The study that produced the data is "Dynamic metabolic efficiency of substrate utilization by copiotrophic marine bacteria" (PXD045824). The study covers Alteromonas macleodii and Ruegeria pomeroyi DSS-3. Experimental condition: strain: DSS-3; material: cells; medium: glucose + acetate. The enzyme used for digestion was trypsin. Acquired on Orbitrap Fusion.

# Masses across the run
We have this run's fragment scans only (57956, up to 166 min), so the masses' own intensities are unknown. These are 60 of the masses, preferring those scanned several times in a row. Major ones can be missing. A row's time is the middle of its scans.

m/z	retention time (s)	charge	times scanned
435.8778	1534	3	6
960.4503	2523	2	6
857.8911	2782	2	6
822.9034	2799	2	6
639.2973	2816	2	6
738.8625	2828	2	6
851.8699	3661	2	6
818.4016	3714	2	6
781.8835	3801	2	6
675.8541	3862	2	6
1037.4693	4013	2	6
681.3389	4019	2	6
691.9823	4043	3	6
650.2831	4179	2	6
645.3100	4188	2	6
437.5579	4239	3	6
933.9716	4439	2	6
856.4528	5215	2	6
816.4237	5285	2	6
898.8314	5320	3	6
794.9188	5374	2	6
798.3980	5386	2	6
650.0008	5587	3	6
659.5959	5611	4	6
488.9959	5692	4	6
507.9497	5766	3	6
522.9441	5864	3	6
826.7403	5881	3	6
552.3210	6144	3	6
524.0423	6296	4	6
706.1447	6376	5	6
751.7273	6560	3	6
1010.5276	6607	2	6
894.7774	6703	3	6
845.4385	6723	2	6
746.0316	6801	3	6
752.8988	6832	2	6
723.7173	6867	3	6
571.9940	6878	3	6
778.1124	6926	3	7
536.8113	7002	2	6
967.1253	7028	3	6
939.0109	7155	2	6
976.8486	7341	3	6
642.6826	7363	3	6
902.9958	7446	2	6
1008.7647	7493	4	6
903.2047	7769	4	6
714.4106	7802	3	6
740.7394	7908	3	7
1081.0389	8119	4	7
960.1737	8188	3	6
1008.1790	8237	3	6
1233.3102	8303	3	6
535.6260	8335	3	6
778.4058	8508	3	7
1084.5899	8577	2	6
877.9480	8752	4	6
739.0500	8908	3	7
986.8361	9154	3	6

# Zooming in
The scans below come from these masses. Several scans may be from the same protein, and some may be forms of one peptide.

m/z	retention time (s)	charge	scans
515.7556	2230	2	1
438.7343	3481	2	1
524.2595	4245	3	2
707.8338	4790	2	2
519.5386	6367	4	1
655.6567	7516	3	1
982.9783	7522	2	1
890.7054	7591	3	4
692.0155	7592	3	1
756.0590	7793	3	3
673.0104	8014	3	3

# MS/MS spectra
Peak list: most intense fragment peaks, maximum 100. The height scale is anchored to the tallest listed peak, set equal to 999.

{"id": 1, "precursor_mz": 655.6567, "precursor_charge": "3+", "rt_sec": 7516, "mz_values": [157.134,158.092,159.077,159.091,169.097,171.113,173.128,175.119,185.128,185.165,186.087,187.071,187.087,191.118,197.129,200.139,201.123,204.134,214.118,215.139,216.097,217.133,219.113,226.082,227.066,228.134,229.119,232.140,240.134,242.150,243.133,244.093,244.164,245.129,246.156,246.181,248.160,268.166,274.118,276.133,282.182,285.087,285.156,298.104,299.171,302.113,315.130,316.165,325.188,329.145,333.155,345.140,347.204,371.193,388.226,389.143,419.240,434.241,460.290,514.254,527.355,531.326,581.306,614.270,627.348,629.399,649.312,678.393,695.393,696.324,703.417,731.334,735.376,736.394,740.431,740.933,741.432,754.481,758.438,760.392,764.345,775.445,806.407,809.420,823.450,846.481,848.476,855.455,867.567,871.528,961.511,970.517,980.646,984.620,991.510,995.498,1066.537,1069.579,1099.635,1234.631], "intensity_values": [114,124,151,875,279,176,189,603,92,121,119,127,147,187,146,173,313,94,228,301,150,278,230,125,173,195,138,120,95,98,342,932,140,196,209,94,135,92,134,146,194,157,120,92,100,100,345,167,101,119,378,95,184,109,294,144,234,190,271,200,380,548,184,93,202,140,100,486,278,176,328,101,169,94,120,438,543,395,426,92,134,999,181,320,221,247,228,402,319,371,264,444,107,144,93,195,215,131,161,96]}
Top candidate: VTGTDAWSWDAPFALTAR
Posterior probability: 99%
Source protein: Cyclase, putative (SPO0835, Q5LV67)
Marked peaks: y1-NH3 at 158.092 | immonium W at 159.091 | a2 at 173.128 | y1 at 175.119 | b2 at 201.123 | b3-H2O at 240.134 | y2 at 246.156 | int. APF at 316.165 | int. GTDA at 345.140 | y3 at 347.204 | y7²⁺ at 388.226 | int. SWD at 389.143 | y4 at 460.290 | y5 at 531.326 | y6 at 678.393 | b7 at 731.334 | y7 at 775.445 | y8 at 846.481 | y9 at 961.511 | y11 at 1234.631
Another precursor seems to contribute: ELVFQYLPFR (2+, m/z 656.36): b2 at 243.133 | y3 at 419.240 | y6 at 823.450 | y7 at 970.517 | y8 at 1069.579

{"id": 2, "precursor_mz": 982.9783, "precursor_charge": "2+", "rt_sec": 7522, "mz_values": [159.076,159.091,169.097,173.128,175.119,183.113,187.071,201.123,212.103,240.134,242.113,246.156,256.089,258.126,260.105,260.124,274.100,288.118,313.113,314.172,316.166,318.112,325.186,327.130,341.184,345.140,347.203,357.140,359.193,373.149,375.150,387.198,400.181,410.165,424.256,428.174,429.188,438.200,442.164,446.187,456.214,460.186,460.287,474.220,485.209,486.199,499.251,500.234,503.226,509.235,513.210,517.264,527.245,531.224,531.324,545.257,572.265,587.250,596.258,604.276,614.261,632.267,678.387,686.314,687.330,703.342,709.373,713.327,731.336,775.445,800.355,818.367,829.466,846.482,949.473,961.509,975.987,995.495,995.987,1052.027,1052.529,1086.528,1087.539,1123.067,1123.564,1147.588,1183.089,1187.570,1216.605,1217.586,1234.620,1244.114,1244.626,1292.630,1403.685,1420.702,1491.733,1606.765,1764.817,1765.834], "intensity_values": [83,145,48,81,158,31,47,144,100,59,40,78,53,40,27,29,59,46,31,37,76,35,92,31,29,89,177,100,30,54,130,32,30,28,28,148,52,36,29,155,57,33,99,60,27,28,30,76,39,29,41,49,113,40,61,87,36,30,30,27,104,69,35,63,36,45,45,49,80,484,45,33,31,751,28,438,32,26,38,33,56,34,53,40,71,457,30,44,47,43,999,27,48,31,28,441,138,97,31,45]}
The same neutral mass as scan 1, in a different charge state and at about the same time. Shared peaks include that scan's y3, y4, y5, y6, y7, y8, y9 and y11.
Top candidate: VTGTDAWSWDAPFALTAR
Posterior probability: 99%
Source protein: Cyclase, putative (SPO0835, Q5LV67)
Marked peaks: int. TG at 159.076 | immonium W at 159.091 | int. AP at 169.097 | a2 at 173.128 | y1 at 175.119 | b2-H2O at 183.113 | int. DA at 187.071 | b2 at 201.123 | b3-H2O at 240.134 | int. TGT-H2O at 242.113 | y2 at 246.156 | int. AW at 258.126 | int. TGT at 260.124 | int. TDA at 288.118 | int. APF at 316.166 | b4-H2O at 341.184 | int. GTDA at 345.140 | y3 at 347.203 | b4 at 359.193 | int. DAW at 373.149 | int. TGTD at 375.150 | y4 at 460.287 | b5 at 474.220 | a6 at 517.264 | b6-H2O at 527.245 | y5 at 531.324 | b6 at 545.257 | y6 at 678.387 | a7 at 703.342 | b7-H2O at 713.327 | b7 at 731.336 | y7 at 775.445 | b8-H2O at 800.355 | b8 at 818.367 | y8 at 846.482 | y9 at 961.509 | y10 at 1147.588 | y11-H2O at 1216.605 | y11-NH3 at 1217.586 | y11 at 1234.620 | y12-NH3 at 1403.685 | y12 at 1420.702 | y13 at 1491.733 | y14 at 1606.765 | y16 at 1764.817 | y16 13C at 1765.834

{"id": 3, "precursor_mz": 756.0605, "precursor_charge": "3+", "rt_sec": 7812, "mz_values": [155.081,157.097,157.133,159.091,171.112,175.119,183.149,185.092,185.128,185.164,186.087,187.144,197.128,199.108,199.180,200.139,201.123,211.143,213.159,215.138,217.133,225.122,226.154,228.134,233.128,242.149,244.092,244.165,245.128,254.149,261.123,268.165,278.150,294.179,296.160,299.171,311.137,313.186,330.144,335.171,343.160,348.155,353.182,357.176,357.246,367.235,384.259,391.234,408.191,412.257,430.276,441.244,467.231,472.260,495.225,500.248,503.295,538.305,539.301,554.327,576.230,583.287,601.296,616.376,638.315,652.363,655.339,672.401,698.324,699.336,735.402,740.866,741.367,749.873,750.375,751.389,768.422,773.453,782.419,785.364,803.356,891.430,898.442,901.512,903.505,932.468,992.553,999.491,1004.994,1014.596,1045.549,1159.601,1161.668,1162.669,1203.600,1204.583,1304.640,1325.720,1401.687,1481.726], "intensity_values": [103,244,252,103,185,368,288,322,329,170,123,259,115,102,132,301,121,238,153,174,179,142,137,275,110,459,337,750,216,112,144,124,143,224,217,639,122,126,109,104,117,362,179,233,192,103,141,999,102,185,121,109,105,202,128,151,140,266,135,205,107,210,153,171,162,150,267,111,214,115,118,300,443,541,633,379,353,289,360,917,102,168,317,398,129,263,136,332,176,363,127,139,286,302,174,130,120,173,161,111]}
Top candidate: LANLDQLPPTGFTISC(cam)FPFK
Posterior probability: 99%
Source protein: Cyclase, putative (SPO0835, Q5LV67)
Marked peaks: a2 at 157.133 | b2 at 185.128 | int. PPT-H2O at 278.150 | y2 at 294.179 | int. PPT at 296.160 | b3 at 299.171 | int. NLD at 343.160 | int. PPTG at 353.182 | int. LDQ at 357.176 | a4 at 384.259 | y3 at 391.234 | b4 at 412.257 | y8²⁺ at 500.248 | y4 at 538.305 | int. PPTGFT at 601.296 | b6-NH3 at 638.315 | b6 at 655.339 | y5 at 698.324 | y13-H2O²⁺ at 740.866 | y13-NH3²⁺ at 741.367 | y13²⁺ at 749.873 | precursor-NH3³⁺ at 750.375 | b7-NH3 at 751.389 | b7 at 768.422 | y6 at 785.364 | y7 at 898.442 | y8 at 999.491 | b10-H2O at 1045.549 | y10 at 1203.600 | y11 at 1304.640 | y12 at 1401.687 | y13-NH3 at 1481.726

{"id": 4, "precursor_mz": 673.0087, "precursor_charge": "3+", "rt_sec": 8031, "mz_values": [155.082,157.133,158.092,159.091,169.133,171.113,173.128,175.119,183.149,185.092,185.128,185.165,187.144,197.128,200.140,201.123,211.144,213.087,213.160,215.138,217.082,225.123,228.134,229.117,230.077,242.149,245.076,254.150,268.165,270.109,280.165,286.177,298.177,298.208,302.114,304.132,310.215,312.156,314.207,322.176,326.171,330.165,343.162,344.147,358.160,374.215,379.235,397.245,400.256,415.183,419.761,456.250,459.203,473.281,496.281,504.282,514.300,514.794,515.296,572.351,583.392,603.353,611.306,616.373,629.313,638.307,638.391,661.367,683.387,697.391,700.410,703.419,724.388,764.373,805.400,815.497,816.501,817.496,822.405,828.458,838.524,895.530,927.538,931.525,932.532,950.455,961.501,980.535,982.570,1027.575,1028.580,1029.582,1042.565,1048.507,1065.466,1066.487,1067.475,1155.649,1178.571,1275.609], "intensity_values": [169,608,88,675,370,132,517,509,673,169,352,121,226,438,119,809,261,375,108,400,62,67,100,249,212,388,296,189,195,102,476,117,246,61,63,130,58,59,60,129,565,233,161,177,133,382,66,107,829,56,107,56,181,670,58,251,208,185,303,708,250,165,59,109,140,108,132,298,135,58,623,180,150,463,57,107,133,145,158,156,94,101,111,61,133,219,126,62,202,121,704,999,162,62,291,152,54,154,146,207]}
Top candidate: AITIDEVPLDWCFNPGVK
Posterior probability: 99%
Source protein: Cyclase, putative (SPO0835, Q5LV67)
Marked peaks: a2 at 157.133 | immonium W at 159.091 | b2 at 185.128 | int. PGV at 254.150 | b3-H2O at 268.165 | b3 at 286.177 | int. VPL at 310.215 | int. TID-H2O at 312.156 | int. EVP at 326.171 | int. TID at 330.165 | int. DEV at 344.147 | int. IDE at 358.160 | y4 at 400.256 | b5-H2O at 496.281 | y5 at 514.300 | y11-H2O²⁺ at 629.313 | y11²⁺ at 638.307 | y6 at 661.367 | b7-H2O at 724.388 | y7 at 764.373 | y8 at 950.455 | y9 at 1065.466 | y10 at 1178.571 | y11 at 1275.609

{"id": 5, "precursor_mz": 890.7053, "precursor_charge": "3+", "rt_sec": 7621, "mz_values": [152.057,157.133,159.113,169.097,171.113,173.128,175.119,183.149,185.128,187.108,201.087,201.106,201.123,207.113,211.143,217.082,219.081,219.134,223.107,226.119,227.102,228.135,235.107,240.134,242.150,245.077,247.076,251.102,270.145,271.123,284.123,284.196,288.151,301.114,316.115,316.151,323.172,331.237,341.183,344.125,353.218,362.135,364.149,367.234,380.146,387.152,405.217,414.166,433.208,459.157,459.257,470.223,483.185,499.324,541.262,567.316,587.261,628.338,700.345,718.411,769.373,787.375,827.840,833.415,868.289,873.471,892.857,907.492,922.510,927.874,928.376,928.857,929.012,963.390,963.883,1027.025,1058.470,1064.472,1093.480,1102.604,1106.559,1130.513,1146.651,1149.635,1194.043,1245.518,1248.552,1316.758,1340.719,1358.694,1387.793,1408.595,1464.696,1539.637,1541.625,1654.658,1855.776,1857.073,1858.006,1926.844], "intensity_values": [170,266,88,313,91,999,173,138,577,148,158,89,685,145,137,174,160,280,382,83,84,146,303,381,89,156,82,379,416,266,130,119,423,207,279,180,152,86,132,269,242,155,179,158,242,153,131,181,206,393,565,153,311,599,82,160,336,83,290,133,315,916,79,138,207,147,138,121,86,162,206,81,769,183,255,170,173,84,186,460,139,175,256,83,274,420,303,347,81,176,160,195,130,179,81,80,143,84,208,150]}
Top candidate: MRPSDLSPMDDYMDEAAYTDFIS
Posterior probability: 99%
Source protein: Glycine cleavage system H protein (gcvH-1, Q5LV24)
Marked peaks: y2-H2O at 201.123 | y2 at 219.134 | b2-NH3 at 271.123 | b2 at 288.151 | int. DEA at 316.115 | int. SDL at 316.151 | int. PMD at 344.125 | int. YTD-H2O at 362.135 | int. TDF at 364.149 | int. YTD at 380.146 | int. DEAA at 387.152 | int. PMDD at 459.157 | b5 at 587.261 | b6 at 700.345 | b7-H2O at 769.373 | b7 at 787.375 | b14²⁺ at 827.840 | b16²⁺ at 927.874 | b16²⁺ 13C at 928.376 | b17²⁺ at 963.390 | b10 at 1130.513 | b11 at 1245.518 | b12 at 1408.595 | b13 at 1539.637 | b14 at 1654.658
Another precursor seems to contribute: SISYYSIPAATEAGLGDFSKLPAALK (3+, m/z 890.80): y3 at 331.237 | y5 at 499.324 | y11 at 1146.651 | y13 at 1316.758 | y14 at 1387.793

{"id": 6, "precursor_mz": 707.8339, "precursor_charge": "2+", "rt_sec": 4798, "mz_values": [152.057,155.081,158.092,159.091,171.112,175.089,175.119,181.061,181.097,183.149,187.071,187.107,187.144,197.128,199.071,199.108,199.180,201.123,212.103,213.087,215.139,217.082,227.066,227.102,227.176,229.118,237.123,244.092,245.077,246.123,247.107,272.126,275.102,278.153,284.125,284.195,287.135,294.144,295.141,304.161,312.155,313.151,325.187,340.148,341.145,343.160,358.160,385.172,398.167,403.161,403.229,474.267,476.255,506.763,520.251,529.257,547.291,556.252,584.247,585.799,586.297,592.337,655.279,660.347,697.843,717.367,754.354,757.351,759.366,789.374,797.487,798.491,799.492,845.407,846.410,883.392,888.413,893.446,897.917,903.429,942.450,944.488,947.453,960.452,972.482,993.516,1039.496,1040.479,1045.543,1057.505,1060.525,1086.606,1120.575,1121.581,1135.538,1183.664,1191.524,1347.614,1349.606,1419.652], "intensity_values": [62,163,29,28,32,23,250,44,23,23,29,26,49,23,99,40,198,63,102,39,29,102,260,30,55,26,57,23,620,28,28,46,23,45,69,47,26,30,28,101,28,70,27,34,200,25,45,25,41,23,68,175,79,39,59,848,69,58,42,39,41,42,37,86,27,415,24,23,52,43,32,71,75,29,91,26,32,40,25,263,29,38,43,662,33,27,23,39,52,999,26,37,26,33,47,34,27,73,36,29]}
Top candidate: EDLPGGEGWAVER
Posterior probability: 99%
Source protein: Cyclase, putative (SPO0835, Q5LV67)
Marked peaks: int. PG at 155.081 | y1-NH3 at 158.092 | immonium W at 159.091 | int. AV at 171.112 | y1 at 175.119 | int. GE at 187.071 | int. DL-CO at 201.123 | int. PGG at 212.103 | a2 at 217.082 | b2-H2O at 227.066 | int. DL at 229.118 | int. GGE at 244.092 | b2 at 245.077 | y2-NH3 at 287.135 | y2 at 304.161 | int. LPGG at 325.187 | b3-H2O at 340.148 | int. PGGE at 341.145 | b3 at 358.160 | int. PGGEG at 398.167 | y3 at 403.229 | y4 at 474.267 | y10-H2O²⁺ at 520.251 | y10²⁺ at 529.257 | int. PGGEGW at 584.247 | y11²⁺ at 585.799 | y11²⁺ 13C at 586.297 | y5 at 660.347 | y6 at 717.367 | y7 at 846.410 | y8 at 903.429 | y9-H2O at 942.450 | y9 at 960.452 | y10-H2O at 1039.496 | y10-NH3 at 1040.479 | y10 at 1057.505
Another precursor seems to contribute: IIGVTSDDRVAAYPDAPTMK (3+, m/z 707.36): b2 at 227.176 | y2 at 278.153 | b3 at 284.195 | y4 at 476.255 | y5 at 547.291 | y7 at 759.366

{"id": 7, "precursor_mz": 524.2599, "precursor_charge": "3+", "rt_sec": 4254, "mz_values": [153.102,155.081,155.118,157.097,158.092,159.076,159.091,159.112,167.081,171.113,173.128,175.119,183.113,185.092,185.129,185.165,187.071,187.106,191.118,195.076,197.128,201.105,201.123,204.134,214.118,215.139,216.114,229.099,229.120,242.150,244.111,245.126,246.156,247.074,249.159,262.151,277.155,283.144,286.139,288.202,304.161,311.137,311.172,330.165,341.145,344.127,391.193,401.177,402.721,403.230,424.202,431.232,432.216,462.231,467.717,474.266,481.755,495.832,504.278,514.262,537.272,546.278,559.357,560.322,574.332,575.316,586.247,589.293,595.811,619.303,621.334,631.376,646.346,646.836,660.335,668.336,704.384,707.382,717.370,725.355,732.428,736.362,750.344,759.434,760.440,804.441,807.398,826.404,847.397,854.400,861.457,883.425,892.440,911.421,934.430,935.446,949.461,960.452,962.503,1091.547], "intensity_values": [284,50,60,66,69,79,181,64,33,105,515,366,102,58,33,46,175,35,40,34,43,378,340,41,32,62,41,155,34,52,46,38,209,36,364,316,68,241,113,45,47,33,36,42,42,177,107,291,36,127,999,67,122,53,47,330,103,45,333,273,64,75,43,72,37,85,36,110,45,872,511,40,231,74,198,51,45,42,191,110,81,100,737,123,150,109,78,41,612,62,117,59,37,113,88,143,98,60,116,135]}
Relative to scan 6, this peptide measures about 156.10 Da heavier. Recurring here: that scan's y1, y2, y3, y4, y6 and y9. Shifted by that mass: that scan's b2 to 401.177 (b3 here), b3 to 514.262 (b4 here).
Top candidate: REDLPGGEGWAVER
Posterior probability: 99%
Source protein: Cyclase, putative (SPO0835, Q5LV67)
Marked peaks: y1-NH3 at 158.092 | immonium W at 159.091 | y1 at 175.119 | y2 at 304.161 | b3 at 401.177 | y3 at 403.230 | y4 at 474.266 | b4 at 514.262 | b6 at 668.336 | y6 at 717.370 | b7 at 725.355 | a8 at 826.404 | b8 at 854.400 | a9 at 883.425 | b9 at 911.421 | y9 at 960.452
Another precursor seems to contribute: DAVLALSEAR (2+, m/z 522.79): b2 at 187.071 | y2 at 246.156 | b3 at 286.139 | y4 at 462.231 | y5 at 575.316 | y7 at 759.434

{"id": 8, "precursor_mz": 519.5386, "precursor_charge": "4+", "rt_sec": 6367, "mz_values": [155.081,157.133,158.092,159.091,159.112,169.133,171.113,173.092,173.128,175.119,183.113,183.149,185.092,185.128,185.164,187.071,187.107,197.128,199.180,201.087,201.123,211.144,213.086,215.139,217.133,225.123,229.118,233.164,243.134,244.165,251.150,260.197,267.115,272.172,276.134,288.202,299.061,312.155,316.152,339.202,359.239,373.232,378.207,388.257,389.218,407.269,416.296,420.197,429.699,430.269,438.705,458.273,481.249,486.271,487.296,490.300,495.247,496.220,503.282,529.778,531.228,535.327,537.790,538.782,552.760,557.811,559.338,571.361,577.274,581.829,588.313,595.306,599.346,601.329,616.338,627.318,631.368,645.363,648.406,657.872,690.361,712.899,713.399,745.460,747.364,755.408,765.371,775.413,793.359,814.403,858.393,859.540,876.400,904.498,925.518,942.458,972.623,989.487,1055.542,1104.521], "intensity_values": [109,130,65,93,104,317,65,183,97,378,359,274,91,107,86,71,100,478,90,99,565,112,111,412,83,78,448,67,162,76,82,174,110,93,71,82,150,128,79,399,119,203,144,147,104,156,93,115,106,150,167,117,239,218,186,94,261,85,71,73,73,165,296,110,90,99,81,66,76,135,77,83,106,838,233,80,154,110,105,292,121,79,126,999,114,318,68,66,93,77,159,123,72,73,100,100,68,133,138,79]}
Top candidate: IGHEVQPLDIVVVNTSAGAR
Posterior probability: 40%
Not ruled out: DVALFAIKGC(cam)SLQEIAALR (10%); anything else (50%)
Different peptides fit this precursor.
Source protein: Cyclase, putative (SPO0835, Q5LV67), if the peptide is right
Marked peaks for the first candidate: y1-NH3 at 158.092 | b2 at 171.113 | y1 at 175.119 | b9²⁺ at 495.247 | b11²⁺ at 601.329 | y13²⁺ at 657.872 | y8 at 775.413 | b9 at 989.487

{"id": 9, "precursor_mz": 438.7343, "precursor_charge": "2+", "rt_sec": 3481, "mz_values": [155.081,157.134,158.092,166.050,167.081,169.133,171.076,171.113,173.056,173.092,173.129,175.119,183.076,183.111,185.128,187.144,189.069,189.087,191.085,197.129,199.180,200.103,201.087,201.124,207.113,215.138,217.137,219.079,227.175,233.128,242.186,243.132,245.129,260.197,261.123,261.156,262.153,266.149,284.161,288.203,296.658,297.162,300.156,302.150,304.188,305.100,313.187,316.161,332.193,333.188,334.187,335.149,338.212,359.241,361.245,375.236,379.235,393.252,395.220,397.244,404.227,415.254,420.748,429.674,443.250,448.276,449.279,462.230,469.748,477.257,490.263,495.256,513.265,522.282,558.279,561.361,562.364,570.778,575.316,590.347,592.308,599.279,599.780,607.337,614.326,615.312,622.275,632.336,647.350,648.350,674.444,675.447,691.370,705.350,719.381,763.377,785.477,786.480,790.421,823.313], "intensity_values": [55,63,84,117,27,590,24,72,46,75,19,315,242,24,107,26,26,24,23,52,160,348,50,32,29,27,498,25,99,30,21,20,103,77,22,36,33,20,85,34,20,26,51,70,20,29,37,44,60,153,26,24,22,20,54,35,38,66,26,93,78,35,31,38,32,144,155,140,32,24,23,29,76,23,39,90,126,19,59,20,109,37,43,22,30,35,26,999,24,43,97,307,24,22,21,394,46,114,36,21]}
Top candidate: IMGLEASR
Posterior probability: 99%
Source protein: Bifunctional enzyme IspD/IspF (ispDF, Q5LRN5)
Marked peaks: y1-NH3 at 158.092 | y1 at 175.119 | a2 at 217.137 | b2 at 245.129 | y2 at 262.153 | int. GLE at 300.156 | b3 at 302.150 | y3-NH3 at 316.161 | y3 at 333.188 | y4 at 462.230 | y5 at 575.316 | y6-H2O at 614.326 | b6 at 615.312 | y6 at 632.336 | y7 at 763.377
Another precursor seems to contribute: AQLISTIK (2+, m/z 437.27): b2 at 200.103 | y2 at 260.197 | b3 at 313.187 | y3 at 361.245 | y4 at 448.276 | y5 at 561.361 | y6 at 674.444

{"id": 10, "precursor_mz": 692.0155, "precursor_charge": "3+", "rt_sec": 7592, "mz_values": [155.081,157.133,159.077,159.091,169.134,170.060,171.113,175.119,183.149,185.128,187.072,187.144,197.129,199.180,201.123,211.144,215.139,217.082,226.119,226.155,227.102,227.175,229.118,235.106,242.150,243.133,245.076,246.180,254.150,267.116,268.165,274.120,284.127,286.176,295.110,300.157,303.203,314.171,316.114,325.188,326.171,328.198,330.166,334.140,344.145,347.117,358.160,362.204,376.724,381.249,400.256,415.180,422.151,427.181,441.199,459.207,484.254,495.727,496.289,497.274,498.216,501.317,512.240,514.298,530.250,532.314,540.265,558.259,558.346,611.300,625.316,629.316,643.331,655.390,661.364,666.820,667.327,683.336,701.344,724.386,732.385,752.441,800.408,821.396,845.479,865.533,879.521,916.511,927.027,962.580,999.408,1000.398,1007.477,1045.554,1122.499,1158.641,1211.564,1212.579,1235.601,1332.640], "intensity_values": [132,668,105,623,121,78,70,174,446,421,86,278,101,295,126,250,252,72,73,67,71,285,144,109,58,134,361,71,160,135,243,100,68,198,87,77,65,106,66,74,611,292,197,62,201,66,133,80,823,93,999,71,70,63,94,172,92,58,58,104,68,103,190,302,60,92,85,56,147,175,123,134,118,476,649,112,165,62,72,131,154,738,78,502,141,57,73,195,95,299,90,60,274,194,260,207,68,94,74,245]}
Against scan 4, this peptide measures about 57.02 Da heavier. The peaks in common include scan 4's b2, b3, y4, y5 and y6. Shifted by that mass, divided by the ion's charge: that scan's y7 to 821.396, y8 to 1007.477, y9 to 1122.499, y11 to 1332.640, y11²⁺ to 666.820.
Top candidate: AITIDEVPLDWC(cam)FNPGVK
Posterior probability: 99%
Source protein: Cyclase, putative (SPO0835, Q5LV67)
Marked peaks: a2 at 157.133 | immonium W at 159.091 | b2 at 185.128 | y2 at 246.180 | int. PGV at 254.150 | b3-H2O at 268.165 | b3 at 286.176 | y3 at 303.203 | int. EVP at 326.171 | int. TID at 330.166 | int. DEV at 344.145 | int. IDE at 358.160 | b4-H2O at 381.249 | y4 at 400.256 | int. C(cam)FN at 422.151 | int. DEVP at 441.199 | int. TIDE at 459.207 | y8-NH3²⁺ at 495.727 | y5-NH3 at 497.274 | y5 at 514.298 | b6-H2O at 625.316 | b6 at 643.331 | y6 at 661.364 | y11²⁺ at 666.820 | y11²⁺ 13C at 667.327 | b7-H2O at 724.386 | y7 at 821.396 | y8 at 1007.477 | y9 at 1122.499 | y11 at 1332.640

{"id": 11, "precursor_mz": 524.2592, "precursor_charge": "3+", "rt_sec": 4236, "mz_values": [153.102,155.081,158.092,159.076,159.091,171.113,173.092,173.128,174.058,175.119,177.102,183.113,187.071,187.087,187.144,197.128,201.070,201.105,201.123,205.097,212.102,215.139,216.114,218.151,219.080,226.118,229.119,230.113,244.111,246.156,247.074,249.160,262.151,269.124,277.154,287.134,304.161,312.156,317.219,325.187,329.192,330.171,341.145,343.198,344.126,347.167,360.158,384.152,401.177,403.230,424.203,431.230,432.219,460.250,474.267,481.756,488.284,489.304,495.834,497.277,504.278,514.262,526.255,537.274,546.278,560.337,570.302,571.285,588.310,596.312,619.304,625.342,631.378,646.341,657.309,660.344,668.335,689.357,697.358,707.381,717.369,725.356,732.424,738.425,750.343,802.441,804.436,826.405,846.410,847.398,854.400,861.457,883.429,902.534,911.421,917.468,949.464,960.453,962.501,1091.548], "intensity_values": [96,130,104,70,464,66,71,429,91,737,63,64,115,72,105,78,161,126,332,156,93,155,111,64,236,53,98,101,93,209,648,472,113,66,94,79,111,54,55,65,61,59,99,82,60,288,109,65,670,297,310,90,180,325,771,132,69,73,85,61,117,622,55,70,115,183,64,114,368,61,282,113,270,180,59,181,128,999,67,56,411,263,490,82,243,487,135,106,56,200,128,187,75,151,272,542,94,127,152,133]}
Same precursor as scan 7 and at about the same time. The peaks in common include that scan's b8, b9, y1, y2, y3, y4, y6 and y9.
Top candidate: REDLPGGEGWAVER
Posterior probability: 99%
Source protein: Cyclase, putative (SPO0835, Q5LV67)
Marked peaks: y1-NH3 at 158.092 | immonium W at 159.091 | y1 at 175.119 | int. PGG at 212.102 | b2-NH3 at 269.124 | y2-NH3 at 287.134 | y2 at 304.161 | int. LPGG at 325.187 | int. PGGE at 341.145 | b3-NH3 at 384.152 | b3 at 401.177 | y3 at 403.230 | y4 at 474.267 | b4 at 514.262 | y5 at 660.344 | b6 at 668.335 | a7 at 697.358 | y6 at 717.369 | b7 at 725.356 | a8 at 826.405 | y7 at 846.410 | b8 at 854.400 | a9 at 883.429 | b9 at 911.421 | y9 at 960.453
Another precursor seems to contribute: MDITQLGDR (2+, m/z 524.76): b2 at 247.074 | y3 at 347.167 | b3 at 360.158 | y4 at 460.250 | y5 at 588.310 | y6 at 689.357 | y7 at 802.441 | y8 at 917.468

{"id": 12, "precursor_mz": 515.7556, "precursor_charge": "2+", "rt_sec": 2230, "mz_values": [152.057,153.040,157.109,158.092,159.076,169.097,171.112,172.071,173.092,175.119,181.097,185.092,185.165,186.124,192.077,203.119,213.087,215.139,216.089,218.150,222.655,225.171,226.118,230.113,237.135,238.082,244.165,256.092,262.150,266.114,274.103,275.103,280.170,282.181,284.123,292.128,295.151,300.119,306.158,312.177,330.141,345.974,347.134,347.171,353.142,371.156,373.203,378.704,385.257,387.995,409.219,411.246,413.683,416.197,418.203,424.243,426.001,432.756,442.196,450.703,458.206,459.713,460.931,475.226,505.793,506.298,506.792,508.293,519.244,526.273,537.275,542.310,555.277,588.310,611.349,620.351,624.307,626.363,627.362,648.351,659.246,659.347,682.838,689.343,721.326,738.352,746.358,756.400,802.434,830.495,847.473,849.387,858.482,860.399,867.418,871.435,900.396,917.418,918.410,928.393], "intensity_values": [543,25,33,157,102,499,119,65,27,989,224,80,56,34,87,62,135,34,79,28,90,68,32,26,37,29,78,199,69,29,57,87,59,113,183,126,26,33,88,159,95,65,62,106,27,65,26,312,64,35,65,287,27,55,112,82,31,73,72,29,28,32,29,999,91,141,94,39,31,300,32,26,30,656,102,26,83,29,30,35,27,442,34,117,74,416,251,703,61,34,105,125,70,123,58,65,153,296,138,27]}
Top candidate: LGNGYDVHR
Posterior probability: 99%
Source protein: Bifunctional enzyme IspD/IspF (ispDF, Q5LRN5)
Marked peaks: y1-H2O at 157.109 | y1-NH3 at 158.092 | b2 at 171.112 | y1 at 175.119 | y2-NH3 at 295.151 | y2 at 312.177 | y3 at 411.246 | y8-NH3²⁺ at 450.703 | y4 at 526.273 | y6 at 746.358 | y7 at 860.399 | y8-NH3 at 900.396 | y8 at 917.418
Another precursor seems to contribute: ASDPALGAGDR (2+, m/z 515.25): b2 at 159.076 | b3 at 274.103 | b4 at 371.156 | y4 at 418.203 | b5 at 442.196 | y5 at 475.226 | b6 at 555.277 | y6 at 588.310 | y7 at 659.347 | y8 at 756.400

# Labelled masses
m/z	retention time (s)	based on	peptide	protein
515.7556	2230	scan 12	LGNGYDVHR	ispDF
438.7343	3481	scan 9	IMGLEASR	ispDF
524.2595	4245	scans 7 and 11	REDLPGGEGWAVER	Cyclase, putative (Q5LV67)
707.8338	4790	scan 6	EDLPGGEGWAVER	Cyclase, putative (Q5LV67)
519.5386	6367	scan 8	IGHEVQPLDIVVVNTSAGAR (only a guess)	Cyclase, putative (Q5LV67), if the peptide is right
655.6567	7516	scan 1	VTGTDAWSWDAPFALTAR	Cyclase, putative (Q5LV67)
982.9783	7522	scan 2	VTGTDAWSWDAPFALTAR	Cyclase, putative (Q5LV67)
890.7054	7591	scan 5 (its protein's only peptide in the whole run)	MRPSDLSPMDDYMDEAAYTDFIS	gcvH-1 (rests on one peptide)
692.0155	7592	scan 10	AITIDEVPLDWC(cam)FNPGVK	Cyclase, putative (Q5LV67)
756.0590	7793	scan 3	LANLDQLPPTGFTISC(cam)FPFK	Cyclase, putative (Q5LV67)
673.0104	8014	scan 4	AITIDEVPLDWCFNPGVK	Cyclase, putative (Q5LV67)

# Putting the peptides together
- Scans 1, 2, 3, 4, 6, 7, 10 and 11: 5 peptides of Cyclase, putative (SPO0835, Q5LV67). These scans cover residues 54-67, 94-111, 182-199 and 228-247 of its 264 residues. Scan 8 may belong here too.
- Scans 9 and 12: 2 peptides of Bifunctional enzyme IspD/IspF (ispDF, Q5LRN5). These scans cover residues 223-231 and 339-346 of its 377 residues.